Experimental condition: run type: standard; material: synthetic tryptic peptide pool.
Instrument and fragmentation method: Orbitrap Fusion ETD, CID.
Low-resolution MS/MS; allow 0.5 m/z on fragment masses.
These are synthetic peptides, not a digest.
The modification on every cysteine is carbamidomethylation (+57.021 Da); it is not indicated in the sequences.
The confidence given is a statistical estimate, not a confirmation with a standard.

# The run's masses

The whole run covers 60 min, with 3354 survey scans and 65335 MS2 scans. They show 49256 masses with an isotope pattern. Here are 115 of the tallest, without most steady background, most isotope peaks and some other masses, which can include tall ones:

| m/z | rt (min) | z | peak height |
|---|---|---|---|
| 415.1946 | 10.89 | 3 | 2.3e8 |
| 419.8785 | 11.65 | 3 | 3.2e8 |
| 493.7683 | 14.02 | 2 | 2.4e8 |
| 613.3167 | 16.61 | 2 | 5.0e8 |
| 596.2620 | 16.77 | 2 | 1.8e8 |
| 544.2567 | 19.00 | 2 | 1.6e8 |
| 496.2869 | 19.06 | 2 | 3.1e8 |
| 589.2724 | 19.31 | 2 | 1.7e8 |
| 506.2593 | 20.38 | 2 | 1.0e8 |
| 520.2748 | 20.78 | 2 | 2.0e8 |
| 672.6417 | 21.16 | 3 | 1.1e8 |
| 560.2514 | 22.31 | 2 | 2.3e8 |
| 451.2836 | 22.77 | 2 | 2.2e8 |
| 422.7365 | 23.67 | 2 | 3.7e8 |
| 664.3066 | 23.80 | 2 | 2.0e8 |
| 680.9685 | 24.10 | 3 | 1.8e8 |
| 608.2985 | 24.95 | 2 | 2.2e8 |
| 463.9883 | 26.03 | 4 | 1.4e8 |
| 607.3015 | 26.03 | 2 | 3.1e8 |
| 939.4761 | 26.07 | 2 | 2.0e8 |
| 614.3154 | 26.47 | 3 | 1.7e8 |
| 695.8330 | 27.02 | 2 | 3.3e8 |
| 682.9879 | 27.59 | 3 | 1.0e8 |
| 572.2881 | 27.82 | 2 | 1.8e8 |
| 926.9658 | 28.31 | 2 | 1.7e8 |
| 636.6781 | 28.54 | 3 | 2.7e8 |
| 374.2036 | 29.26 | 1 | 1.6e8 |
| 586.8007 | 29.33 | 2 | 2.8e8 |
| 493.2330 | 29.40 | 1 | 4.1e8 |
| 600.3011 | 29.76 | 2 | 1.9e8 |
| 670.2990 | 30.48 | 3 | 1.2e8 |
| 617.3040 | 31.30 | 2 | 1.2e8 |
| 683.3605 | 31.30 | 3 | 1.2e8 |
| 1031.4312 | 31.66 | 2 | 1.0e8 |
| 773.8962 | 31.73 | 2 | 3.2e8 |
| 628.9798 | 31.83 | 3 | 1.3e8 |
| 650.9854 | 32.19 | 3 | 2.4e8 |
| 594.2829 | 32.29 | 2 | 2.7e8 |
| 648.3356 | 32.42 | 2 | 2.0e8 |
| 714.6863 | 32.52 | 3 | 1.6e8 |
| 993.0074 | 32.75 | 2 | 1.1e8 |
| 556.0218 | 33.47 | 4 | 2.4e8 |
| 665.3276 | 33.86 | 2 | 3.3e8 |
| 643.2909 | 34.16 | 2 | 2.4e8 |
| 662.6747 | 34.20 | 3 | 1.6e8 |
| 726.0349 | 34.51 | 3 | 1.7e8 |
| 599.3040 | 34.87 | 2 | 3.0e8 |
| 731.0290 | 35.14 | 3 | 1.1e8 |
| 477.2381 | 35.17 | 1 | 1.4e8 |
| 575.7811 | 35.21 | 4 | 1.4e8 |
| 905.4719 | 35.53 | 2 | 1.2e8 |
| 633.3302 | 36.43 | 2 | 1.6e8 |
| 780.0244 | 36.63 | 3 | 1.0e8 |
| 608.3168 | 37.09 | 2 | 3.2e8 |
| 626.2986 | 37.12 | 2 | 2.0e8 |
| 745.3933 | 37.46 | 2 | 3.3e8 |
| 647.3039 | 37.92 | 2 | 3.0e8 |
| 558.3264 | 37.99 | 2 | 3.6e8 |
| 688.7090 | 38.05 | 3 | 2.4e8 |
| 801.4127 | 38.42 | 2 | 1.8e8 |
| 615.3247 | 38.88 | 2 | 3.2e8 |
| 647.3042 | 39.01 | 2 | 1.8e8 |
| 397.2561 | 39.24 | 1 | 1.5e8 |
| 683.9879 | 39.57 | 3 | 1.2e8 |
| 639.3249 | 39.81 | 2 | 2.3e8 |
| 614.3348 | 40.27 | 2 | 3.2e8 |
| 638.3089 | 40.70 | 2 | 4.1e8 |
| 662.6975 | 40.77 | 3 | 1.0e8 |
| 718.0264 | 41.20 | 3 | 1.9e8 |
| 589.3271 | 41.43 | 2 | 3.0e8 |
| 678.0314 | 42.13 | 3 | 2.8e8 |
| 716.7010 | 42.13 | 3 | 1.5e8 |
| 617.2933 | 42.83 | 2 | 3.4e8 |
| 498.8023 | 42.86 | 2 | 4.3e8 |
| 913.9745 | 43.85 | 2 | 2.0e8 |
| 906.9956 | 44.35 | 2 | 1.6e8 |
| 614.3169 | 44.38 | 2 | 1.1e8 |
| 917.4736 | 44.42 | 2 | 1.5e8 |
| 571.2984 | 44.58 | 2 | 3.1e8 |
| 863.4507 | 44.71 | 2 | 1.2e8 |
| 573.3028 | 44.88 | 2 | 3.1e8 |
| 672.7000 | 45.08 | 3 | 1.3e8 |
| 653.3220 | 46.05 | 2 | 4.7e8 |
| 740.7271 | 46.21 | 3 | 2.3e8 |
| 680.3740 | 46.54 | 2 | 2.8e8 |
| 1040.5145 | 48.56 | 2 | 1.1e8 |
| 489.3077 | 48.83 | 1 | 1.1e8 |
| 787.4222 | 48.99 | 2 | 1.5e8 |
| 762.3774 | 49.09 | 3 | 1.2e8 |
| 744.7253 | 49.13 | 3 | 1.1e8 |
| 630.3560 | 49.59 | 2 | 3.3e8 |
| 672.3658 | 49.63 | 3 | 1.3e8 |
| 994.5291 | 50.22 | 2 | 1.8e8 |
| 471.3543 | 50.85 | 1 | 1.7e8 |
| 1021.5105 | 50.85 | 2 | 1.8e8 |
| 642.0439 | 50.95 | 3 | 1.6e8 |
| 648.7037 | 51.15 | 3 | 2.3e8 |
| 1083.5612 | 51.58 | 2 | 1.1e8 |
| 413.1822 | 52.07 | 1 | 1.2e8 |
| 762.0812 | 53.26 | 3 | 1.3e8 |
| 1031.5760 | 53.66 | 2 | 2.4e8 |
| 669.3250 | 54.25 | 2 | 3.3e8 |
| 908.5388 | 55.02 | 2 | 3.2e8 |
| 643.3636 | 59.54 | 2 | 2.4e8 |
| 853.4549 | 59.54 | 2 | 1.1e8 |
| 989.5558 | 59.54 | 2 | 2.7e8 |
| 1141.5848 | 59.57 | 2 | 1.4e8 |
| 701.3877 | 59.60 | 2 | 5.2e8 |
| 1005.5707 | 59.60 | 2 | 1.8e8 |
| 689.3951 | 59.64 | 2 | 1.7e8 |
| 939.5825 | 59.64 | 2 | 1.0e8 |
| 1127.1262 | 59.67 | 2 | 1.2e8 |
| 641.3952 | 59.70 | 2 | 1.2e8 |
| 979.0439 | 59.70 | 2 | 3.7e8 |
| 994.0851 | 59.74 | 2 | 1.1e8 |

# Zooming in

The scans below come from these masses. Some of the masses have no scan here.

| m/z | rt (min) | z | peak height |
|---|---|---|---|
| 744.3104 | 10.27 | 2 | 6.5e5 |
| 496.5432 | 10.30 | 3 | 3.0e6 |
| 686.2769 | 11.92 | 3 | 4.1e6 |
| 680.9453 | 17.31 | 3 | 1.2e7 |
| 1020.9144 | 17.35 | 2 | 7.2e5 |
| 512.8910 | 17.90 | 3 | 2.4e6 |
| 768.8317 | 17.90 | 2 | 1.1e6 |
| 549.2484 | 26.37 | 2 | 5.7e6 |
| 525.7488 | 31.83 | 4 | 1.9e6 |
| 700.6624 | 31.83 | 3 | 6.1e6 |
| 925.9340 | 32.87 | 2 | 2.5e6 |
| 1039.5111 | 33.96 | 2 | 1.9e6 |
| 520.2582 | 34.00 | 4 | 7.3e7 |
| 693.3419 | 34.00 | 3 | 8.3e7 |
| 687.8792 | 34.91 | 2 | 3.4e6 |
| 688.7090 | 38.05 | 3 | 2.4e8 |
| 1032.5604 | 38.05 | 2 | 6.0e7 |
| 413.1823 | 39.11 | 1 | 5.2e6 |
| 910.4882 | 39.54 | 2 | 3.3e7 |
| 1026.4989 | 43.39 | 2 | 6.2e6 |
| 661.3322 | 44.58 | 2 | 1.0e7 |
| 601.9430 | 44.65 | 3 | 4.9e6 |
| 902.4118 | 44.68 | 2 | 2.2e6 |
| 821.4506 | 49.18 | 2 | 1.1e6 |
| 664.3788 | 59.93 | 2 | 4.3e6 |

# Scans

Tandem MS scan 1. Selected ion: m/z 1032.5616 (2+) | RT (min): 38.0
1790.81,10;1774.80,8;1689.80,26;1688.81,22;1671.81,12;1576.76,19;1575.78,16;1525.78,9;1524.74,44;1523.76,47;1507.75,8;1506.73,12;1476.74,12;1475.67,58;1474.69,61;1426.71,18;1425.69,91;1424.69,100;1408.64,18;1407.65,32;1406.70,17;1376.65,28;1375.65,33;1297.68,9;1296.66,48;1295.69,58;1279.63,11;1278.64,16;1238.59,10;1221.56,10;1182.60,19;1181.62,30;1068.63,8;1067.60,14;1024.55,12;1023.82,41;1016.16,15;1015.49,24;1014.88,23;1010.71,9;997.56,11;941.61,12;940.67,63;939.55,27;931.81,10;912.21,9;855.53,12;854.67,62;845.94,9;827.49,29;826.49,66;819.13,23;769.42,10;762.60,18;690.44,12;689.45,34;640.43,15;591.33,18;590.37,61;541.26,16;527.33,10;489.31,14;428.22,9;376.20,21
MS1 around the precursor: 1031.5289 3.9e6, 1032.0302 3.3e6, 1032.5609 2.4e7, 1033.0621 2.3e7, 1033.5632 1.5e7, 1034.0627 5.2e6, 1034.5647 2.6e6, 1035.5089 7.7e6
Peptide candidates:
* ALGDALVENNQLHVTLTQK (0.99)
What each peak is:
376.20: y3
489.31: y4
590.37: y5
689.45: y6
826.49: y7
939.55: y8
1067.60: y9
1181.62: y10
1295.69: y11
1424.69: y12
1523.76: y13
762.60: y13^2+
819.13: y14^2+
854.67: y15^2+
912.21: y16^2+
940.67: y17^2+
428.22: b5
541.26: b6
640.43: b7
769.42: b8
1238.59: b12
1375.65: b13
1474.69: b14
1575.78: b15
1688.81: b16
1278.64: y11-NH3
1406.70: y12-H2O
1407.65: y12-NH3
1506.73: y13-NH3
1221.56: b12-NH3
1671.81: b16-NH3
1023.82: precursor-H2O^2+
690.44: y6 isotope
827.49: y7 isotope
1068.63: y9 isotope
1182.60: y10 isotope
1279.63: y11-NH3 isotope
1296.66: y11 isotope
1376.65: b13 isotope
1408.64: y12-NH3 isotope
1425.69: y12 isotope
1475.67: b14 isotope
1507.75: y13-NH3 isotope
1524.74: y13 isotope
1576.76: b15 isotope

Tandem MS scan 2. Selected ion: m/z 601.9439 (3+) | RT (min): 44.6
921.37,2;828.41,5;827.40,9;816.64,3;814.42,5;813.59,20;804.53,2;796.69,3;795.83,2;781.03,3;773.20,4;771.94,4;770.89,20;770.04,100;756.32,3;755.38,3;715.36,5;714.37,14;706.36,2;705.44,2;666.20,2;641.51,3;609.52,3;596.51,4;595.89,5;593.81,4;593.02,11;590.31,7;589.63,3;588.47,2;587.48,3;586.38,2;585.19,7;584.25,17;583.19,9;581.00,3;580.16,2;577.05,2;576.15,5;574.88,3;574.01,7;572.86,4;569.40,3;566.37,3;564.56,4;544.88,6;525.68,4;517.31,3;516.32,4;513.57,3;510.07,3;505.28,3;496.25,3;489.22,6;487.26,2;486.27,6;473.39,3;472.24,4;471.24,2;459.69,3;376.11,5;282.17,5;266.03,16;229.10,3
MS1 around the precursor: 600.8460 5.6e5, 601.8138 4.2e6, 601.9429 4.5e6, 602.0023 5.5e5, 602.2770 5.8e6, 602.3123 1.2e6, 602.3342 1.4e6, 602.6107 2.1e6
Peptide candidates:
* GHFDAVQYLLEHGASC (0.99)
What each peak is:
266.03: y2
583.19: y15^3+
770.04: b14^2+
813.59: b15^2+

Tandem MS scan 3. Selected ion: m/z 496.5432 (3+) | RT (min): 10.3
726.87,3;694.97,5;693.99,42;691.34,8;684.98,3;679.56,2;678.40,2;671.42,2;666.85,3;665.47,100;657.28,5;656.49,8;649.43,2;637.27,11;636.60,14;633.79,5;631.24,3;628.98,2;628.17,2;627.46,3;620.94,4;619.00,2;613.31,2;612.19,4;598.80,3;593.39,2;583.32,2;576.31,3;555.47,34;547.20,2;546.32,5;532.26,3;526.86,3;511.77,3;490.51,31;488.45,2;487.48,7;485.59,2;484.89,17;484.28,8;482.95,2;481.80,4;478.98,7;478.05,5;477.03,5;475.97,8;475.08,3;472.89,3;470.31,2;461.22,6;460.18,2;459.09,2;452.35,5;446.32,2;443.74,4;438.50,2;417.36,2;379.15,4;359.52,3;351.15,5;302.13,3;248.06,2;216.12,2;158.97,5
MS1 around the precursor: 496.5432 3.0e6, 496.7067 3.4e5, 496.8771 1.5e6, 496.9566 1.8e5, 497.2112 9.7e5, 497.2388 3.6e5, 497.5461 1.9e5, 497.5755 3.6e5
Peptide candidates:
* TGGYGSHSEVQHND (0.99)
What each peak is:
248.06: y2
612.19: y5
555.47: y10^2+
636.60: y11^2+
665.47: y12^2+
693.99: y13^2+
158.97: b2
216.12: b3
379.15: b4
490.51: precursor-H2O^3+
613.31: y5 isotope

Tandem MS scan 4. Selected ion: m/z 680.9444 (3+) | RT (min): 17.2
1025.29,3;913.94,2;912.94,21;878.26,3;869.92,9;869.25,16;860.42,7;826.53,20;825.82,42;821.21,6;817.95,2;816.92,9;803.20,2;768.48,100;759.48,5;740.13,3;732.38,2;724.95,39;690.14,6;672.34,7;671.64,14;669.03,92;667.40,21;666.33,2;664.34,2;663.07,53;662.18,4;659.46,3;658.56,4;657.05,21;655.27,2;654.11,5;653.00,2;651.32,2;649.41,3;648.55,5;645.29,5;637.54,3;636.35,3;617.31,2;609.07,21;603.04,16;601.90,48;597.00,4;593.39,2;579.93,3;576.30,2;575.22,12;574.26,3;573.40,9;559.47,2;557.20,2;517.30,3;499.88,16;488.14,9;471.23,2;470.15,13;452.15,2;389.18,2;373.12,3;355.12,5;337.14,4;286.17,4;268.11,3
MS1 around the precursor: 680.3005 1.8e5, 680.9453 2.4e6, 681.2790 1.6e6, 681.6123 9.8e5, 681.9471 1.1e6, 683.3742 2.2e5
Peptide candidates:
* ESSSDSDMGFHESQQNQK (0.99)
What each peak is:
389.18: y3
517.30: y4
645.29: y5
732.38: y6
499.88: y8^2+
573.40: y9^2+
601.90: y10^2+
667.40: y11^2+
724.95: y12^2+
768.48: y13^2+
825.82: y14^2+
869.25: y15^2+
912.94: y16^2+
609.07: y16^3+
816.92: y14-H2O^2+
286.17: b3-H2O
373.12: b4-H2O
488.14: b5-H2O
575.22: b6-H2O
821.21: b8-H2O
576.30: b6-H2O isotope

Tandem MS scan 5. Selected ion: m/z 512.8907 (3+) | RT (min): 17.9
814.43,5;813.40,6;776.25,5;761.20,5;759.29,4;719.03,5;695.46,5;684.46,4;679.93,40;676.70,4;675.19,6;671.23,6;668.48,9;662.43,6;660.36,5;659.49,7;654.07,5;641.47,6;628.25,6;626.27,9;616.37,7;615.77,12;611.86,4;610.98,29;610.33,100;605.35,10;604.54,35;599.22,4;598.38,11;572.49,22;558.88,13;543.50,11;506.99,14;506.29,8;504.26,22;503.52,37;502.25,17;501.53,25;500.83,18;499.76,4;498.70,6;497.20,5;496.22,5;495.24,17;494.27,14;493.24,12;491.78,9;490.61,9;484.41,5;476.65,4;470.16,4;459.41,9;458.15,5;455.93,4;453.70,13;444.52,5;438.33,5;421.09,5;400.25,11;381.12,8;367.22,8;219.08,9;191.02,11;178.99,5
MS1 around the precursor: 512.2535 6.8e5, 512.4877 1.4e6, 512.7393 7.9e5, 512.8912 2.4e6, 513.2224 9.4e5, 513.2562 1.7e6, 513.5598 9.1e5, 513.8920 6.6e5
Peptide candidates:
* MHEEAYNKLNQC (0.99)
What each peak is:
178.99: y1
421.09: y3
662.43: y5
776.25: y6
598.38: b5
761.20: b6
438.33: b7^2+
502.25: b8^2+
558.88: b9^2+
615.77: b10^2+
679.93: b11^2+
453.70: b11^3+
493.24: b8-H2O^2+
506.99: precursor-H2O^3+
599.22: b5 isotope

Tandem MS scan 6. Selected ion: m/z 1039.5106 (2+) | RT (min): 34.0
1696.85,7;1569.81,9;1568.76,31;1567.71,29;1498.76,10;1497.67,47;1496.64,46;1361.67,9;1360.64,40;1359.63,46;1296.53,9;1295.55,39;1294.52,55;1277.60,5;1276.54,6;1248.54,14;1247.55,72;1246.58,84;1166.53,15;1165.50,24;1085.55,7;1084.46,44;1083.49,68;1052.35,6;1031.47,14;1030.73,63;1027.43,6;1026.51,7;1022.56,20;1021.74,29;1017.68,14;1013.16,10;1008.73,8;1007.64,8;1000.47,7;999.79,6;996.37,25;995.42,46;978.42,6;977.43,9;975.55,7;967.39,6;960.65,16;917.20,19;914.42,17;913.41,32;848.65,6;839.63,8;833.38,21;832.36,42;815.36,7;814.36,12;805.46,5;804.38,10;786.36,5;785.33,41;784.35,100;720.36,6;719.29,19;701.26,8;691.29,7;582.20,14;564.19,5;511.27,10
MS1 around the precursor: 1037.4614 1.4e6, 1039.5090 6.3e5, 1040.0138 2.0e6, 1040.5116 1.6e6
Peptide candidates:
* GTSHQAHLYGLEPFTTYR (0.99)
What each peak is:
784.35: y6
913.41: y7
1026.51: y8
1083.49: y9
1246.58: y10
1359.63: y11
1496.64: y12
1567.71: y13
848.65: y14^2+
917.20: y15^2+
960.65: y16^2+
511.27: b5
582.20: b6
719.29: b7
832.36: b8
995.42: b9
1052.35: b10
1165.50: b11
1294.52: b12
564.19: b6-H2O
701.26: b7-H2O
814.36: b8-H2O
977.43: b9-H2O
1276.54: b12-H2O
691.29: a7
804.38: a8
967.39: a9
1030.73: precursor-H2O^2+
1031.47: precursor-NH3^2+
720.36: b7 isotope
785.33: y6 isotope
833.38: b8 isotope
914.42: y7 isotope
996.37: b9 isotope
1027.43: y8 isotope
1084.46: y9 isotope
1166.53: b11 isotope
1247.55: y10 isotope
1295.55: b12 isotope
1360.64: y11 isotope
1497.67: y12 isotope
1568.76: y13 isotope

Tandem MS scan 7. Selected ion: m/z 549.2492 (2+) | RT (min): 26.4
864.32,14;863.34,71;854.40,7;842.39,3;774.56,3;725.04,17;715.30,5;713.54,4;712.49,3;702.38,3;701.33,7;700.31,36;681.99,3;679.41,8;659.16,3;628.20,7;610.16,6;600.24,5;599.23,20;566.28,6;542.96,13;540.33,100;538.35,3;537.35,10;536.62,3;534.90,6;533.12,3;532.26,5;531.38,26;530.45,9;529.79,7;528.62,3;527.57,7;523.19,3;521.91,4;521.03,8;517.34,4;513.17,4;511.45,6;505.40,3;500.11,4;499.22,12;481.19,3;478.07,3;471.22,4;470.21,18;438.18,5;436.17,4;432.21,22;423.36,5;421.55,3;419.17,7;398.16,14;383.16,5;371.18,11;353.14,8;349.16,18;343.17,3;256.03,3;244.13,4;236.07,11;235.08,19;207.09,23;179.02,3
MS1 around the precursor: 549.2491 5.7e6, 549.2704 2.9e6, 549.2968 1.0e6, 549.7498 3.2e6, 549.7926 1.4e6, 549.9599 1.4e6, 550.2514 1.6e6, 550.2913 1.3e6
Peptide candidates:
* SFYTESNLH (0.99)
What each peak is:
383.16: y3
470.21: y4
599.23: y5
700.31: y6
863.34: y7
432.21: y7^2+
235.08: b2
398.16: b3
499.22: b4
628.20: b5
715.30: b6
481.19: b4-H2O
610.16: b5-H2O
207.09: a2
540.33: precursor-H2O^2+
500.11: b4 isotope
701.33: y6 isotope
864.32: y7 isotope

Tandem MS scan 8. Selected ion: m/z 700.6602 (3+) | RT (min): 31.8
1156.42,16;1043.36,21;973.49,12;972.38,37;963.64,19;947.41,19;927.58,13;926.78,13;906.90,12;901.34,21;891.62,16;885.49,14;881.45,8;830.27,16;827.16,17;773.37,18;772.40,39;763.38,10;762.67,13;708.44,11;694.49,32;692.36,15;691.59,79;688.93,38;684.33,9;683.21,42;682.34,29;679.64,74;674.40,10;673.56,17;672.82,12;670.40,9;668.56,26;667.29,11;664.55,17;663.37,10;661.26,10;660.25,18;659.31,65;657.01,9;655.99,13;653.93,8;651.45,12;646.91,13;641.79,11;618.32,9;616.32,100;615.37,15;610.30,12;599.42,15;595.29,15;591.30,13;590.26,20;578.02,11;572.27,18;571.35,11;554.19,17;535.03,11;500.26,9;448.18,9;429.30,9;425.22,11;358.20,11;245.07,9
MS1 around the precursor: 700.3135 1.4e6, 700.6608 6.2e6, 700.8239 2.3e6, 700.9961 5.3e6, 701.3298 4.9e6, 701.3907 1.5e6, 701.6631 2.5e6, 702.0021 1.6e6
Peptide candidates:
* SACEKAFSCSSLLSM[Oxidation]HLR (0.99)
What each peak is:
425.22: y3
572.27: y4
659.31: y5
772.40: y6
885.49: y7
972.38: y8
610.30: y10^2+
653.93: y11^2+
827.16: y14^2+
891.62: y15^2+
448.18: b4
881.45: b8
906.90: b16^2+
963.64: b17^2+
554.19: y4-H2O
694.49: precursor-H2O^3+
660.25: y5 isotope
773.37: y6 isotope
973.49: y8 isotope

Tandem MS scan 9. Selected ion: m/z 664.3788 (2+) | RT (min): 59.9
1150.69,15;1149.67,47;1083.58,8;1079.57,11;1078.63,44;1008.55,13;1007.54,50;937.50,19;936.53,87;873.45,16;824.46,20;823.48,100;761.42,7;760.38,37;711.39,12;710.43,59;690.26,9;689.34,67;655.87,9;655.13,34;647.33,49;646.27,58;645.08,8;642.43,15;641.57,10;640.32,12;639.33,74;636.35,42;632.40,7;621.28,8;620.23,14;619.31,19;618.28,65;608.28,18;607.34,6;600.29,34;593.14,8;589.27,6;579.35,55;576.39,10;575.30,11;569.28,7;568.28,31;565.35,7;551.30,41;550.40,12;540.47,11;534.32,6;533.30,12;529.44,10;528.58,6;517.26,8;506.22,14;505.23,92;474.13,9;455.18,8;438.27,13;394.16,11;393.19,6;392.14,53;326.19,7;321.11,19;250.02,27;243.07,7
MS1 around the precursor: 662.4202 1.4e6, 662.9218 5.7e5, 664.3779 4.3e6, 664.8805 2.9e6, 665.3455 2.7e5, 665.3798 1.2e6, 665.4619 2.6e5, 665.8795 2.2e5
Peptide candidates:
* MLPLLAALLAAAC (0.99)
What each peak is:
250.02: y2
321.11: y3
392.14: y4
505.23: y5
618.28: y6
689.34: y7
760.38: y8
873.45: y9
1083.58: y11
455.18: b4
568.28: b5
639.33: b6
710.43: b7
823.48: b8
936.53: b9
1007.54: b10
1078.63: b11
1149.67: b12
550.40: b5-H2O
655.13: precursor-H2O^2+
393.19: y4 isotope
506.22: y5 isotope
569.28: b5 isotope
619.31: y6 isotope
640.32: b6 isotope
690.26: y7 isotope
711.39: b7 isotope
761.42: y8 isotope
824.46: b8 isotope
937.50: b9 isotope
1008.55: b10 isotope
1079.57: b11 isotope
1150.69: b12 isotope

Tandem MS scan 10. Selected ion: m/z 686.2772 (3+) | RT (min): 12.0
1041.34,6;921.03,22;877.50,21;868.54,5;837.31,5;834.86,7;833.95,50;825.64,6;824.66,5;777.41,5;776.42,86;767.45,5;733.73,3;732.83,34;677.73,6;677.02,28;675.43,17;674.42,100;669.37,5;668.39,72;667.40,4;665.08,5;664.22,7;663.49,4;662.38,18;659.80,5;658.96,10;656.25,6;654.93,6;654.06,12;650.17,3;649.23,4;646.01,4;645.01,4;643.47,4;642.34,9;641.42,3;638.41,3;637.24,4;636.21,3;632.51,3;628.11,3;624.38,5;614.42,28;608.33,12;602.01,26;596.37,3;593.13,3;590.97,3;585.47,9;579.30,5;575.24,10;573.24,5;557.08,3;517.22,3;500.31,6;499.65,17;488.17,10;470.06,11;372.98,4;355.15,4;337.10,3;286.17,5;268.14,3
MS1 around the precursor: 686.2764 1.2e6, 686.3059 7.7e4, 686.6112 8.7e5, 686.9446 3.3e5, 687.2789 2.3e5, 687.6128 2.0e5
Against scan 4, the neutral mass is about 16.00 Da heavier. The peaks in common include scan 4's y4, y8^2+, y9^2+ and y10^2+. Shifted by that mass, divided by the ion's charge: that scan's y12^2+ to 732.83, y13^2+ to 776.42, y14^2+ to 833.95, y15^2+ to 877.50, y16^2+ to 921.03.
Peptide candidates:
* ESSSDSDM[Oxidation]GFHESQQNQK (0.99)
What each peak is:
517.22: y4
499.65: y8^2+
573.24: y9^2+
602.01: y10^2+
732.83: y12^2+
776.42: y13^2+
833.95: y14^2+
877.50: y15^2+
585.47: y15^3+
921.03: y16^2+
614.42: y16^3+
593.13: b6
286.17: b3-H2O
488.17: b5-H2O
575.24: b6-H2O
837.31: b8-H2O

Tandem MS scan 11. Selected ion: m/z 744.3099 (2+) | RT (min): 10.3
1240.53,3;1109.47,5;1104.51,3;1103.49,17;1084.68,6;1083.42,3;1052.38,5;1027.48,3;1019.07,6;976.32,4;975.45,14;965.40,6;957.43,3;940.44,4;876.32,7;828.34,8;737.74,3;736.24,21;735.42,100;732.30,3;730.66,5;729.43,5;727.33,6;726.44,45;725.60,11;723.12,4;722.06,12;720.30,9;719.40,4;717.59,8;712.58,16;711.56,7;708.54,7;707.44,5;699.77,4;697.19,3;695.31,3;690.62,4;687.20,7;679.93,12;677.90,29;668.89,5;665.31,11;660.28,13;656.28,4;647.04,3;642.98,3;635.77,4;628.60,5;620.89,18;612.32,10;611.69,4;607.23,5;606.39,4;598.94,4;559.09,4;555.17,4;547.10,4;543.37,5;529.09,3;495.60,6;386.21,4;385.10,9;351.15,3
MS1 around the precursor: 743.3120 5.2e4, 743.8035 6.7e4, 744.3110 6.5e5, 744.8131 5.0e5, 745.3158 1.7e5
Peptide candidates:
* TGGYGSHSEVQHND (0.99)
What each peak is:
385.10: y3
612.32: y5
828.34: y7
965.40: y8
1052.38: y9
1109.47: y10
665.31: y12^2+
660.28: b7
876.32: b9
975.45: b10
1103.49: b11
1240.53: b12
620.89: b12^2+
677.90: b13^2+
957.43: b10-H2O
351.15: a4
735.42: precursor-H2O^2+
976.32: b10 isotope
1104.51: b11 isotope

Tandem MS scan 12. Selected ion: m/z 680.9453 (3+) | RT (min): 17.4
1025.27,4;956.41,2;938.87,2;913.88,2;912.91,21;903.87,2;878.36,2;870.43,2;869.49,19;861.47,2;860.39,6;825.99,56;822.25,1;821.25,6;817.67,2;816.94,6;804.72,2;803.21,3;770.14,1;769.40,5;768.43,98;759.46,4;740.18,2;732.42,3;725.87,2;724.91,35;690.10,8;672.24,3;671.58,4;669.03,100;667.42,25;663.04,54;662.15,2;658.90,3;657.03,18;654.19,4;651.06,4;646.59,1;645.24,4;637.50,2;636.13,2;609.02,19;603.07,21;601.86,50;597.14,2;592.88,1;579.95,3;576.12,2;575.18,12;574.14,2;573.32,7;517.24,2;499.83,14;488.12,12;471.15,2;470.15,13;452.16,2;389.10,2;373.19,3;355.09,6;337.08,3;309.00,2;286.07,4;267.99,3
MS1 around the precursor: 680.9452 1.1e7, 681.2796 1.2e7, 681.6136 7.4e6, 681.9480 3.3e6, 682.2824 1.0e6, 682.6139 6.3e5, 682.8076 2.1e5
Same precursor as scan 4 and at about the same time. Shared peaks include that scan's y10^2+, y11^2+, y12^2+, y13^2+, y14^2+, y15^2+, y16^2+ and y16^3+.
Peptide candidates:
* ESSSDSDMGFHESQQNQK (0.99)
What each peak is:
517.24: y4
645.24: y5
732.42: y6
499.83: y8^2+
573.32: y9^2+
601.86: y10^2+
667.42: y11^2+
724.91: y12^2+
768.43: y13^2+
825.99: y14^2+
869.49: y15^2+
912.91: y16^2+
609.02: y16^3+
286.07: b3-H2O
373.19: b4-H2O
488.12: b5-H2O
575.18: b6-H2O
821.25: b8-H2O
576.12: b6-H2O isotope
822.25: b8-H2O isotope

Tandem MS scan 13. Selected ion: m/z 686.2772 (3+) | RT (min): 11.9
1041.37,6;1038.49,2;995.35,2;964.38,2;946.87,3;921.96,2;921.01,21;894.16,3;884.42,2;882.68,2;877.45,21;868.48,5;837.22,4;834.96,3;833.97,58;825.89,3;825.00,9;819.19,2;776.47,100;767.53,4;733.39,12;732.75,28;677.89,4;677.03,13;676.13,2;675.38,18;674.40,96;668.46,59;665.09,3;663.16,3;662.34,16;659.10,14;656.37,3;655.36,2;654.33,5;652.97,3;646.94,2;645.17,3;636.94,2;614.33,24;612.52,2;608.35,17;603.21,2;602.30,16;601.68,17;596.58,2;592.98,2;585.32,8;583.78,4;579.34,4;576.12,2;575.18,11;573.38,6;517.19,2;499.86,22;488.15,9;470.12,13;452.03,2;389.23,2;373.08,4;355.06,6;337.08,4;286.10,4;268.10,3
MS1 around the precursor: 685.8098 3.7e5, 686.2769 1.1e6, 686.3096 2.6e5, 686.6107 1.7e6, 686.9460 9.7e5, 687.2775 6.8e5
The same precursor as scan 10 and at about the same time. Shared peaks include scan 10's y10^2+, y12^2+, y13^2+, y14^2+, y15^2+, y15^3+, y16^2+ and y16^3+.
Peptide candidates:
* ESSSDSDM[Oxidation]GFHESQQNQK (0.99)
What each peak is:
389.23: y3
517.19: y4
499.86: y8^2+
573.38: y9^2+
601.68: y10^2+
732.75: y12^2+
776.47: y13^2+
833.97: y14^2+
877.45: y15^2+
585.32: y15^3+
921.01: y16^2+
614.33: y16^3+
825.00: y14-H2O^2+
286.10: b3-H2O
373.08: b4-H2O
488.15: b5-H2O
575.18: b6-H2O
837.22: b8-H2O
1041.37: b10-H2O
576.12: b6-H2O isotope

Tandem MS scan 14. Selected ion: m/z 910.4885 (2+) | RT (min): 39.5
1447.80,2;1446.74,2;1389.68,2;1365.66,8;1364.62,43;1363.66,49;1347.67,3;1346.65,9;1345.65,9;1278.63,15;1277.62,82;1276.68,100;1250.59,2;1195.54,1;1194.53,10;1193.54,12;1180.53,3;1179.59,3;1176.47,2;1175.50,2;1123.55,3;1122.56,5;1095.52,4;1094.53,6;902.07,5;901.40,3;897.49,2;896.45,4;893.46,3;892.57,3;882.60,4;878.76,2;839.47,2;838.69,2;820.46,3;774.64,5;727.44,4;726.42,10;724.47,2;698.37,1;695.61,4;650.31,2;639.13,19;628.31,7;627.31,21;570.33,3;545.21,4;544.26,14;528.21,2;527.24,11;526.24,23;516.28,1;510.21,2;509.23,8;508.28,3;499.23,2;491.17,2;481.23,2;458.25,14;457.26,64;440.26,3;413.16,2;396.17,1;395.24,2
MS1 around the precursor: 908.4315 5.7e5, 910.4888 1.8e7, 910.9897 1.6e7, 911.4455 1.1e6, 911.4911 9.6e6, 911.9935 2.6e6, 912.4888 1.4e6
Peptide candidates:
* SGQTGLPGPEGIVGIPGQR (0.99)
What each peak is:
457.26: y4
570.33: y5
627.31: y6
726.42: y7
1122.56: y11
1179.59: y12
1276.68: y13
639.13: y13^2+
695.61: y14^2+
774.64: y16^2+
544.26: b6
698.37: b8
1094.53: b12
1193.54: b13
1250.59: b14
1363.66: b15
413.16: b5-H2O
526.24: b6-H2O
1175.50: b13-H2O
1345.65: b15-H2O
901.40: precursor-H2O^2+
458.25: y4 isotope
545.21: b6 isotope
628.31: y6 isotope
727.44: y7 isotope
1095.52: b12 isotope
1123.55: y11 isotope
1180.53: y12 isotope
1194.53: b13 isotope
1277.62: y13 isotope
1364.62: b15 isotope

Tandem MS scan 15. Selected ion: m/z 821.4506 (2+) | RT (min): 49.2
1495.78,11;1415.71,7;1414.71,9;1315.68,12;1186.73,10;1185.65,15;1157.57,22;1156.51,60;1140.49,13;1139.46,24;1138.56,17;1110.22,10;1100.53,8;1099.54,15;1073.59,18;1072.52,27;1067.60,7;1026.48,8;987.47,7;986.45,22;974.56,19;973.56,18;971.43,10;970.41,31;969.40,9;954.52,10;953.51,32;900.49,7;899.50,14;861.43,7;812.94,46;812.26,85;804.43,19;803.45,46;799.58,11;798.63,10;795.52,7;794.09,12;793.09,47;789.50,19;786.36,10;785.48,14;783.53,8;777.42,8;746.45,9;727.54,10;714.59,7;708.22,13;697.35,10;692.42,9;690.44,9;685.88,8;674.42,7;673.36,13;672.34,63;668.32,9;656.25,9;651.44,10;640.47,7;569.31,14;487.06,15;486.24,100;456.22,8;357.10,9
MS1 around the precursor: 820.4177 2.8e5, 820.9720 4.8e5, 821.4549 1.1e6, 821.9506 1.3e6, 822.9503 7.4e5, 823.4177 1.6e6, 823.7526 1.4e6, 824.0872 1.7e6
Peptide candidates:
* QVVSELSNIWPELK (0.98)
What each peak is:
486.24: y4
672.34: y5
785.48: y6
899.50: y7
986.45: y8
1099.54: y9
1315.68: y11
1414.71: y12
656.25: b6
970.41: b9
1156.51: b10
969.40: y8-NH3
953.51: b9-NH3
1138.56: b10-H2O
1139.46: b10-NH3
1495.78: b13 or y13-H2O
812.26: precursor-H2O^2+
487.06: y4 isotope
673.36: y5 isotope
900.49: y7 isotope
954.52: b9-NH3 isotope
971.43: b9 isotope
987.47: y8 isotope
1100.53: y9 isotope
1140.49: b10-NH3 isotope
1157.57: b10 isotope
1415.71: y12 isotope

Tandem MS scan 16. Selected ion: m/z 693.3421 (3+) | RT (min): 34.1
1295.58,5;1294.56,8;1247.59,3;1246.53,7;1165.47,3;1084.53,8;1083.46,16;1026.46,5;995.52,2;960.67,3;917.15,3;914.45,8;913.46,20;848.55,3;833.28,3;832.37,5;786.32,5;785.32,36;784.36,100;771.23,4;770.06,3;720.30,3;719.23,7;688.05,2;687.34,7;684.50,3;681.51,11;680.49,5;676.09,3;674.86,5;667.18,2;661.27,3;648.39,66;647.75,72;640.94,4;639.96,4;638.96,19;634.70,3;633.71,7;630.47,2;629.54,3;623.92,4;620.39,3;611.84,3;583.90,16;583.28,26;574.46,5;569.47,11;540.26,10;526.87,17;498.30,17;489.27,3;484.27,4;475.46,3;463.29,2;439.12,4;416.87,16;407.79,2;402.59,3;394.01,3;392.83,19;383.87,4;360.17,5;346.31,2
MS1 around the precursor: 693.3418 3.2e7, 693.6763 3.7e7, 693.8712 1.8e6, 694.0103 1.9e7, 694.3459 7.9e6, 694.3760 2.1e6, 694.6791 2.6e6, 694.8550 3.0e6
Same neutral mass as scan 6, in a different charge state and at about the same time. Recurring here: that scan's y6, y7, y8, y9, y10, y14^2+, y15^2+ and y16^2+.
Peptide candidates:
* GTSHQAHLYGLEPFTTYR (0.99)
What each peak is:
439.12: y3
540.26: y4
784.36: y6
392.83: y6^2+
913.46: y7
1026.46: y8
1083.46: y9
1246.53: y10
623.92: y10^2+
680.49: y11^2+
848.55: y14^2+
917.15: y15^2+
960.67: y16^2+
719.23: b7
360.17: b7^2+
832.37: b8
416.87: b8^2+
995.52: b9
498.30: b9^2+
526.87: b10^2+
1165.47: b11
583.28: b11^2+
1294.56: b12
647.75: b12^2+
638.96: b12-H2O^2+
720.30: b7 isotope
785.32: y6 isotope
833.28: b8 isotope
914.45: y7 isotope
1084.53: y9 isotope
1247.59: y10 isotope
1295.58: b12 isotope

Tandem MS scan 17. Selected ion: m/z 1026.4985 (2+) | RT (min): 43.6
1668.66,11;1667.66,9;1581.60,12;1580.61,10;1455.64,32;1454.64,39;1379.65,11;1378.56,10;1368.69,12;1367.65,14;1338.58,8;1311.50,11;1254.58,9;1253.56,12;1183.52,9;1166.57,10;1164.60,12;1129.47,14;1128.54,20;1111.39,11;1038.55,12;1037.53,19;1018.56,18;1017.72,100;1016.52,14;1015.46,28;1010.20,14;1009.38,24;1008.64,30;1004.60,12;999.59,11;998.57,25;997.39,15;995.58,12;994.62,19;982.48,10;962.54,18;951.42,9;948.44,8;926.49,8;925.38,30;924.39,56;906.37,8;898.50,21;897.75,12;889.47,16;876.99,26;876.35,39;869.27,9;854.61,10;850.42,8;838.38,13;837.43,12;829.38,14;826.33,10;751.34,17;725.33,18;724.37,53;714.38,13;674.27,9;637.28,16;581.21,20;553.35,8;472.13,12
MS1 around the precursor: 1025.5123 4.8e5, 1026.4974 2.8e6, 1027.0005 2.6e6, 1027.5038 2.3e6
Peptide candidates:
* QESGPVSNSEISLSFDLSR (0.99)
What each peak is:
637.28: y5
724.37: y6
837.43: y7
924.39: y8
1037.53: y9
1166.57: y10
1253.56: y11
1367.65: y12
1454.64: y13
854.61: y16^2+
962.54: y18^2+
1015.46: b10
1128.54: b11
581.21: b6-NH3
869.27: b9-NH3
997.39: b10-H2O
1111.39: b11-NH3
1311.50: b13-NH3
1017.72: precursor-H2O^2+
725.33: y6 isotope
925.38: y8 isotope
1016.52: b10 isotope
1038.55: y9 isotope
1129.47: b11 isotope
1254.58: y11 isotope
1368.69: y12 isotope
1455.64: y13 isotope

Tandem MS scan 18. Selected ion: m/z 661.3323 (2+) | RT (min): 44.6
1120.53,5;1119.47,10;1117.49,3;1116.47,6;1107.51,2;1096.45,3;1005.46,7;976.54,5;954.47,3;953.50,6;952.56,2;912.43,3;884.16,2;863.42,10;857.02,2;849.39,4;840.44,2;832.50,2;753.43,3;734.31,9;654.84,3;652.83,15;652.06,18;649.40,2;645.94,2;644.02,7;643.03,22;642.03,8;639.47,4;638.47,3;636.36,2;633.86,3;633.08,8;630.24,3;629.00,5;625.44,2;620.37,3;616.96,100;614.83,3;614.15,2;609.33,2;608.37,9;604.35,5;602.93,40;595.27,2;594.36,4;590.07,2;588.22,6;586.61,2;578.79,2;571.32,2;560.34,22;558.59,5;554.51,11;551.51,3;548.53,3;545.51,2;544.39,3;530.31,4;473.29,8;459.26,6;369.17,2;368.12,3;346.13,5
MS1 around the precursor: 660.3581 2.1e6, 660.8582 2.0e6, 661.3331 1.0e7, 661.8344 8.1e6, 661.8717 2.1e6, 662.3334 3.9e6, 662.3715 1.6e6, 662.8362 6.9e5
Peptide candidates:
* DVMLENFRNLA (0.99)
What each peak is:
473.29: y4
620.37: y5
734.31: y6
863.42: y7
976.54: y8
1107.51: y9
554.51: y9^2+
346.13: b3
459.26: b4
588.22: b5
849.39: b7
1005.46: b8
1119.47: b9
616.96: b10^2+
560.34: b9^2+ or a5
652.06: precursor-H2O^2+
1120.53: b9 isotope

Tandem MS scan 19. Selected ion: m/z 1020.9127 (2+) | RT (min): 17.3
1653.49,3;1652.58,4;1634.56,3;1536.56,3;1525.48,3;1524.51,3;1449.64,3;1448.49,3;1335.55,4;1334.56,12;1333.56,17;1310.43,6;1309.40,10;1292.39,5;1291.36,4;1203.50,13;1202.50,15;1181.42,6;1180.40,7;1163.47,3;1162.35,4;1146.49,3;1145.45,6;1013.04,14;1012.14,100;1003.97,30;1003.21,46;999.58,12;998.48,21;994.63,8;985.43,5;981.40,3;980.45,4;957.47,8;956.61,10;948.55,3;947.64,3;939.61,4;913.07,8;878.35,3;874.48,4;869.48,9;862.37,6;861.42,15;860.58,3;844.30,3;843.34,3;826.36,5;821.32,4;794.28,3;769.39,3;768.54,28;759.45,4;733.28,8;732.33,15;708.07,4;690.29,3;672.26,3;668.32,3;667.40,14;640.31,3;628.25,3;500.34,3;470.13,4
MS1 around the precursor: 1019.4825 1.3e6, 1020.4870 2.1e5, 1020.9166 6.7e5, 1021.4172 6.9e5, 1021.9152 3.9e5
Same neutral mass as scan 4, in a different charge state and at about the same time. Shared peaks include that scan's y6, y11^2+, y13^2+, y15^2+ and y16^2+.
Peptide candidates:
* ESSSDSDMGFHESQQNQK (0.99)
What each peak is:
732.33: y6
861.42: y7
998.48: y8
1145.45: y9
1202.50: y10
1333.56: y11
667.40: y11^2+
768.54: y13^2+
869.48: y15^2+
913.07: y16^2+
956.61: y17^2+
708.07: b7
1180.40: b11
1309.40: b12
1524.51: b14
1652.58: b15
628.25: y5-NH3
843.34: y7-H2O
844.30: y7-NH3
980.45: y8-H2O
690.29: b7-H2O
821.32: b8-H2O
878.35: b9-H2O
1162.35: b11-H2O
1291.36: b12-H2O
1634.56: b15-H2O
1012.14: precursor-H2O^2+
733.28: y6 isotope
862.37: y7 isotope
999.58: y8 isotope
1146.49: y9 isotope
1163.47: b11-H2O isotope
1181.42: b11 isotope
1203.50: y10 isotope
1310.43: b12 isotope
1334.56: y11 isotope
1653.49: b15 isotope

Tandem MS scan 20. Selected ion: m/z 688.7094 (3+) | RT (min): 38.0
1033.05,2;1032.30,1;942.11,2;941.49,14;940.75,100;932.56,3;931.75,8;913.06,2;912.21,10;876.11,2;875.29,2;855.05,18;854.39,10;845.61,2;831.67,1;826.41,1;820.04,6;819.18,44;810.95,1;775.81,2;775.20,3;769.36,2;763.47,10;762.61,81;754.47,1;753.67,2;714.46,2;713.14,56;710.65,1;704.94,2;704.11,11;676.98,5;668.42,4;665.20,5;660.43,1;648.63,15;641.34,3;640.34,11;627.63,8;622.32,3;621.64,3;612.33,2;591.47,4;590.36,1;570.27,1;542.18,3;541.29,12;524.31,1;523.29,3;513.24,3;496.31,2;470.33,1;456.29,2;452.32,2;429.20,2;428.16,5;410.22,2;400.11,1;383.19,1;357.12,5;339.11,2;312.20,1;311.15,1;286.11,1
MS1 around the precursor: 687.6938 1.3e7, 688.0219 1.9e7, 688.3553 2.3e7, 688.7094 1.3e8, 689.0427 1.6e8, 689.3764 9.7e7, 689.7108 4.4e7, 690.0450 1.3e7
The same neutral mass as scan 1, at another charge and at about the same time. Shared peaks include scan 1's b6, b7, b8, y13^2+, y14^2+, y15^2+, y16^2+ and y17^2+.
Peptide candidates:
* ALGDALVENNQLHVTLTQK (0.99)
What each peak is:
591.47: y10^2+
648.63: y11^2+
713.14: y12^2+
762.61: y13^2+
819.18: y14^2+
854.39: y15^2+
912.21: y16^2+
940.75: y17^2+
357.12: b4
428.16: b5
541.29: b6
640.34: b7
769.36: b8
704.11: y12-H2O^2+
410.22: b5-H2O
523.29: b6-H2O
622.32: b7-H2O
513.24: a6
429.20: b5 isotope
524.31: b6-H2O isotope
542.18: b6 isotope
641.34: b7 isotope

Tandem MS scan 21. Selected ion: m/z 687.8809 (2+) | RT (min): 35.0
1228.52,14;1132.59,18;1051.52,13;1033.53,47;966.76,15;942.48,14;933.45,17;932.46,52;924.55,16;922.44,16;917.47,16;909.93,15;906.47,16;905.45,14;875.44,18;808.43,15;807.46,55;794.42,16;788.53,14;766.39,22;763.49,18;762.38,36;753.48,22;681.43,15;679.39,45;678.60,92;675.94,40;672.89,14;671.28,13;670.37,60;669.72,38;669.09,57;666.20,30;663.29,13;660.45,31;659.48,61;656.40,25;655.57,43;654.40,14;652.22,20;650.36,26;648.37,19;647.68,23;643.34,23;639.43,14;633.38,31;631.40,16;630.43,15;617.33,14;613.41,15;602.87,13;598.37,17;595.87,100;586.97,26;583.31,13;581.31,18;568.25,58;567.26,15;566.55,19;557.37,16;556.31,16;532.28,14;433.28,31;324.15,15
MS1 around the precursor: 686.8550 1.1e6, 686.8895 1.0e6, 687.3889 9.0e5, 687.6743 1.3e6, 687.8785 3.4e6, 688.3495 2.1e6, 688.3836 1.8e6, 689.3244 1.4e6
Peptide candidates:
* LEVTGLETVAQSK (0.99)
What each peak is:
433.28: y4
532.28: y5
633.38: y6
762.38: y7
875.44: y8
932.46: y9
1033.53: y10
1132.59: y11
631.40: y12^2+
613.41: b6
942.48: b9
1228.52: b12
324.15: b3-H2O
924.55: b9-H2O
678.60: precursor-H2O^2+
763.49: y7 isotope
933.45: y9 isotope

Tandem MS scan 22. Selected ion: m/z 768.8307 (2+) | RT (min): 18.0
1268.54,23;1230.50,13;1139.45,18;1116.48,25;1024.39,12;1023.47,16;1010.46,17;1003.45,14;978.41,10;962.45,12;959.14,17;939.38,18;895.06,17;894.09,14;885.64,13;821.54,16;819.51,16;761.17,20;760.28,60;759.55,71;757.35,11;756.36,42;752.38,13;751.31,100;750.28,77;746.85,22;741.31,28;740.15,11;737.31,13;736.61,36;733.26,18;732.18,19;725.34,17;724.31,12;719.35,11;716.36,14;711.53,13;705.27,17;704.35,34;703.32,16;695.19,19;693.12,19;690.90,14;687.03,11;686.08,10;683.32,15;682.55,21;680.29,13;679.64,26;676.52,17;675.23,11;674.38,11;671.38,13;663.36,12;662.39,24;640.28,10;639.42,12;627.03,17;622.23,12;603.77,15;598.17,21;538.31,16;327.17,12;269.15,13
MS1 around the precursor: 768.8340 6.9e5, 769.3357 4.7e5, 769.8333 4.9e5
Peptide candidates:
* MHEEAYNKLNQC (0.99)
What each peak is:
662.39: y5
939.38: y7
1010.46: y8
1139.45: y9
1268.54: y10
703.32: y11^2+
269.15: b2
598.17: b5
1003.45: b8
1116.48: b9
1230.50: b10
759.55: precursor-H2O^2+
663.36: y5 isotope

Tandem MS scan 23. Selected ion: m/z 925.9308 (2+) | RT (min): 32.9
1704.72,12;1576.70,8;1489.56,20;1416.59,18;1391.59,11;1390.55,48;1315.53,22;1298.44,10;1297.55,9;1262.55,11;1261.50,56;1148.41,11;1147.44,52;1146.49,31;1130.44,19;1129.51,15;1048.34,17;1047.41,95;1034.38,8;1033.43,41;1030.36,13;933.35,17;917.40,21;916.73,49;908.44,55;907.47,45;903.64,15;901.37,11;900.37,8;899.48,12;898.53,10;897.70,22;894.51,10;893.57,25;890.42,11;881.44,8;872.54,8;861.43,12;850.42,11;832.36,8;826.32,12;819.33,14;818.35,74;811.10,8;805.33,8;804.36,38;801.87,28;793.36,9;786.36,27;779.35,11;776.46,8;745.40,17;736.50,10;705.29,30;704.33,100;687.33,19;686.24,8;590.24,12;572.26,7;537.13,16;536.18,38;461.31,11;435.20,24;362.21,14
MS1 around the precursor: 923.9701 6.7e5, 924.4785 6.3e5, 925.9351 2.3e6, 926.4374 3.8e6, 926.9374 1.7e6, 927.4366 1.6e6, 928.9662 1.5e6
Peptide candidates:
* TFIVEDVNDNPATCQK (0.99)
What each peak is:
435.20: y3
536.18: y4
704.33: y6
818.35: y7
933.35: y8
1047.41: y9
1146.49: y10
1261.50: y11
1390.55: y12
1489.56: y13
745.40: y13^2+
801.87: y14^2+
362.21: b3
461.31: b4
590.24: b5
804.36: b7
1033.43: b9
1147.44: b10
1315.53: b12
1416.59: b13
1576.70: b14
1704.72: b15
686.24: y6-H2O
1030.36: y9-NH3
572.26: b5-H2O
687.33: b6-H2O
786.36: b7-H2O
901.37: b8-NH3
1129.51: b10-H2O
1130.44: b10-NH3
1297.55: b12-H2O
1298.44: b12-NH3
776.46: a7
890.42: a8
916.73: precursor-H2O^2+
537.13: y4 isotope
805.33: b7 isotope
819.33: y7 isotope
1034.38: b9 isotope
1048.34: y9 isotope
1148.41: b10 isotope
1262.55: y11 isotope
1391.59: y12 isotope

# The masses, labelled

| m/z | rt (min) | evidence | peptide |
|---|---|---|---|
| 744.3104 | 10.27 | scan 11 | TGGYGSHSEVQHND |
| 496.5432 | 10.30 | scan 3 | TGGYGSHSEVQHND |
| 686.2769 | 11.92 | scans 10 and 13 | ESSSDSDM[Oxidation]GFHESQQNQK |
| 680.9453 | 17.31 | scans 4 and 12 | ESSSDSDMGFHESQQNQK |
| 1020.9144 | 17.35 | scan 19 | ESSSDSDMGFHESQQNQK |
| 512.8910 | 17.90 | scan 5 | MHEEAYNKLNQC |
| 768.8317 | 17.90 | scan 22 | MHEEAYNKLNQC |
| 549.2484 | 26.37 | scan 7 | SFYTESNLH |
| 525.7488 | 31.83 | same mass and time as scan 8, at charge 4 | SACEKAFSCSSLLSM[Oxidation]HLR |
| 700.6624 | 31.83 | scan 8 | SACEKAFSCSSLLSM[Oxidation]HLR |
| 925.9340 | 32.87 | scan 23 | TFIVEDVNDNPATCQK |
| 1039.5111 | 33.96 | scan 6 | GTSHQAHLYGLEPFTTYR |
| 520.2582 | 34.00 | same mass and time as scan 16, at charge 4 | GTSHQAHLYGLEPFTTYR |
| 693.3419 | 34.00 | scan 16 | GTSHQAHLYGLEPFTTYR |
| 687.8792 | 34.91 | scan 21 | LEVTGLETVAQSK |
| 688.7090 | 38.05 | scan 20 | ALGDALVENNQLHVTLTQK |
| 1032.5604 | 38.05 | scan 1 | ALGDALVENNQLHVTLTQK |
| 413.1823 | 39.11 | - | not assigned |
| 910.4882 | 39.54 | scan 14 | SGQTGLPGPEGIVGIPGQR |
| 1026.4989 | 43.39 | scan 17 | QESGPVSNSEISLSFDLSR |
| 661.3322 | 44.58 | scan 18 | DVMLENFRNLA |
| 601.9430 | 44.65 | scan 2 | GHFDAVQYLLEHGASC |
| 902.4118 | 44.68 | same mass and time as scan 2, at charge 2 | GHFDAVQYLLEHGASC |
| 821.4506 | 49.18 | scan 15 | QVVSELSNIWPELK |
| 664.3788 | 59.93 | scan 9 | MLPLLAALLAAAC |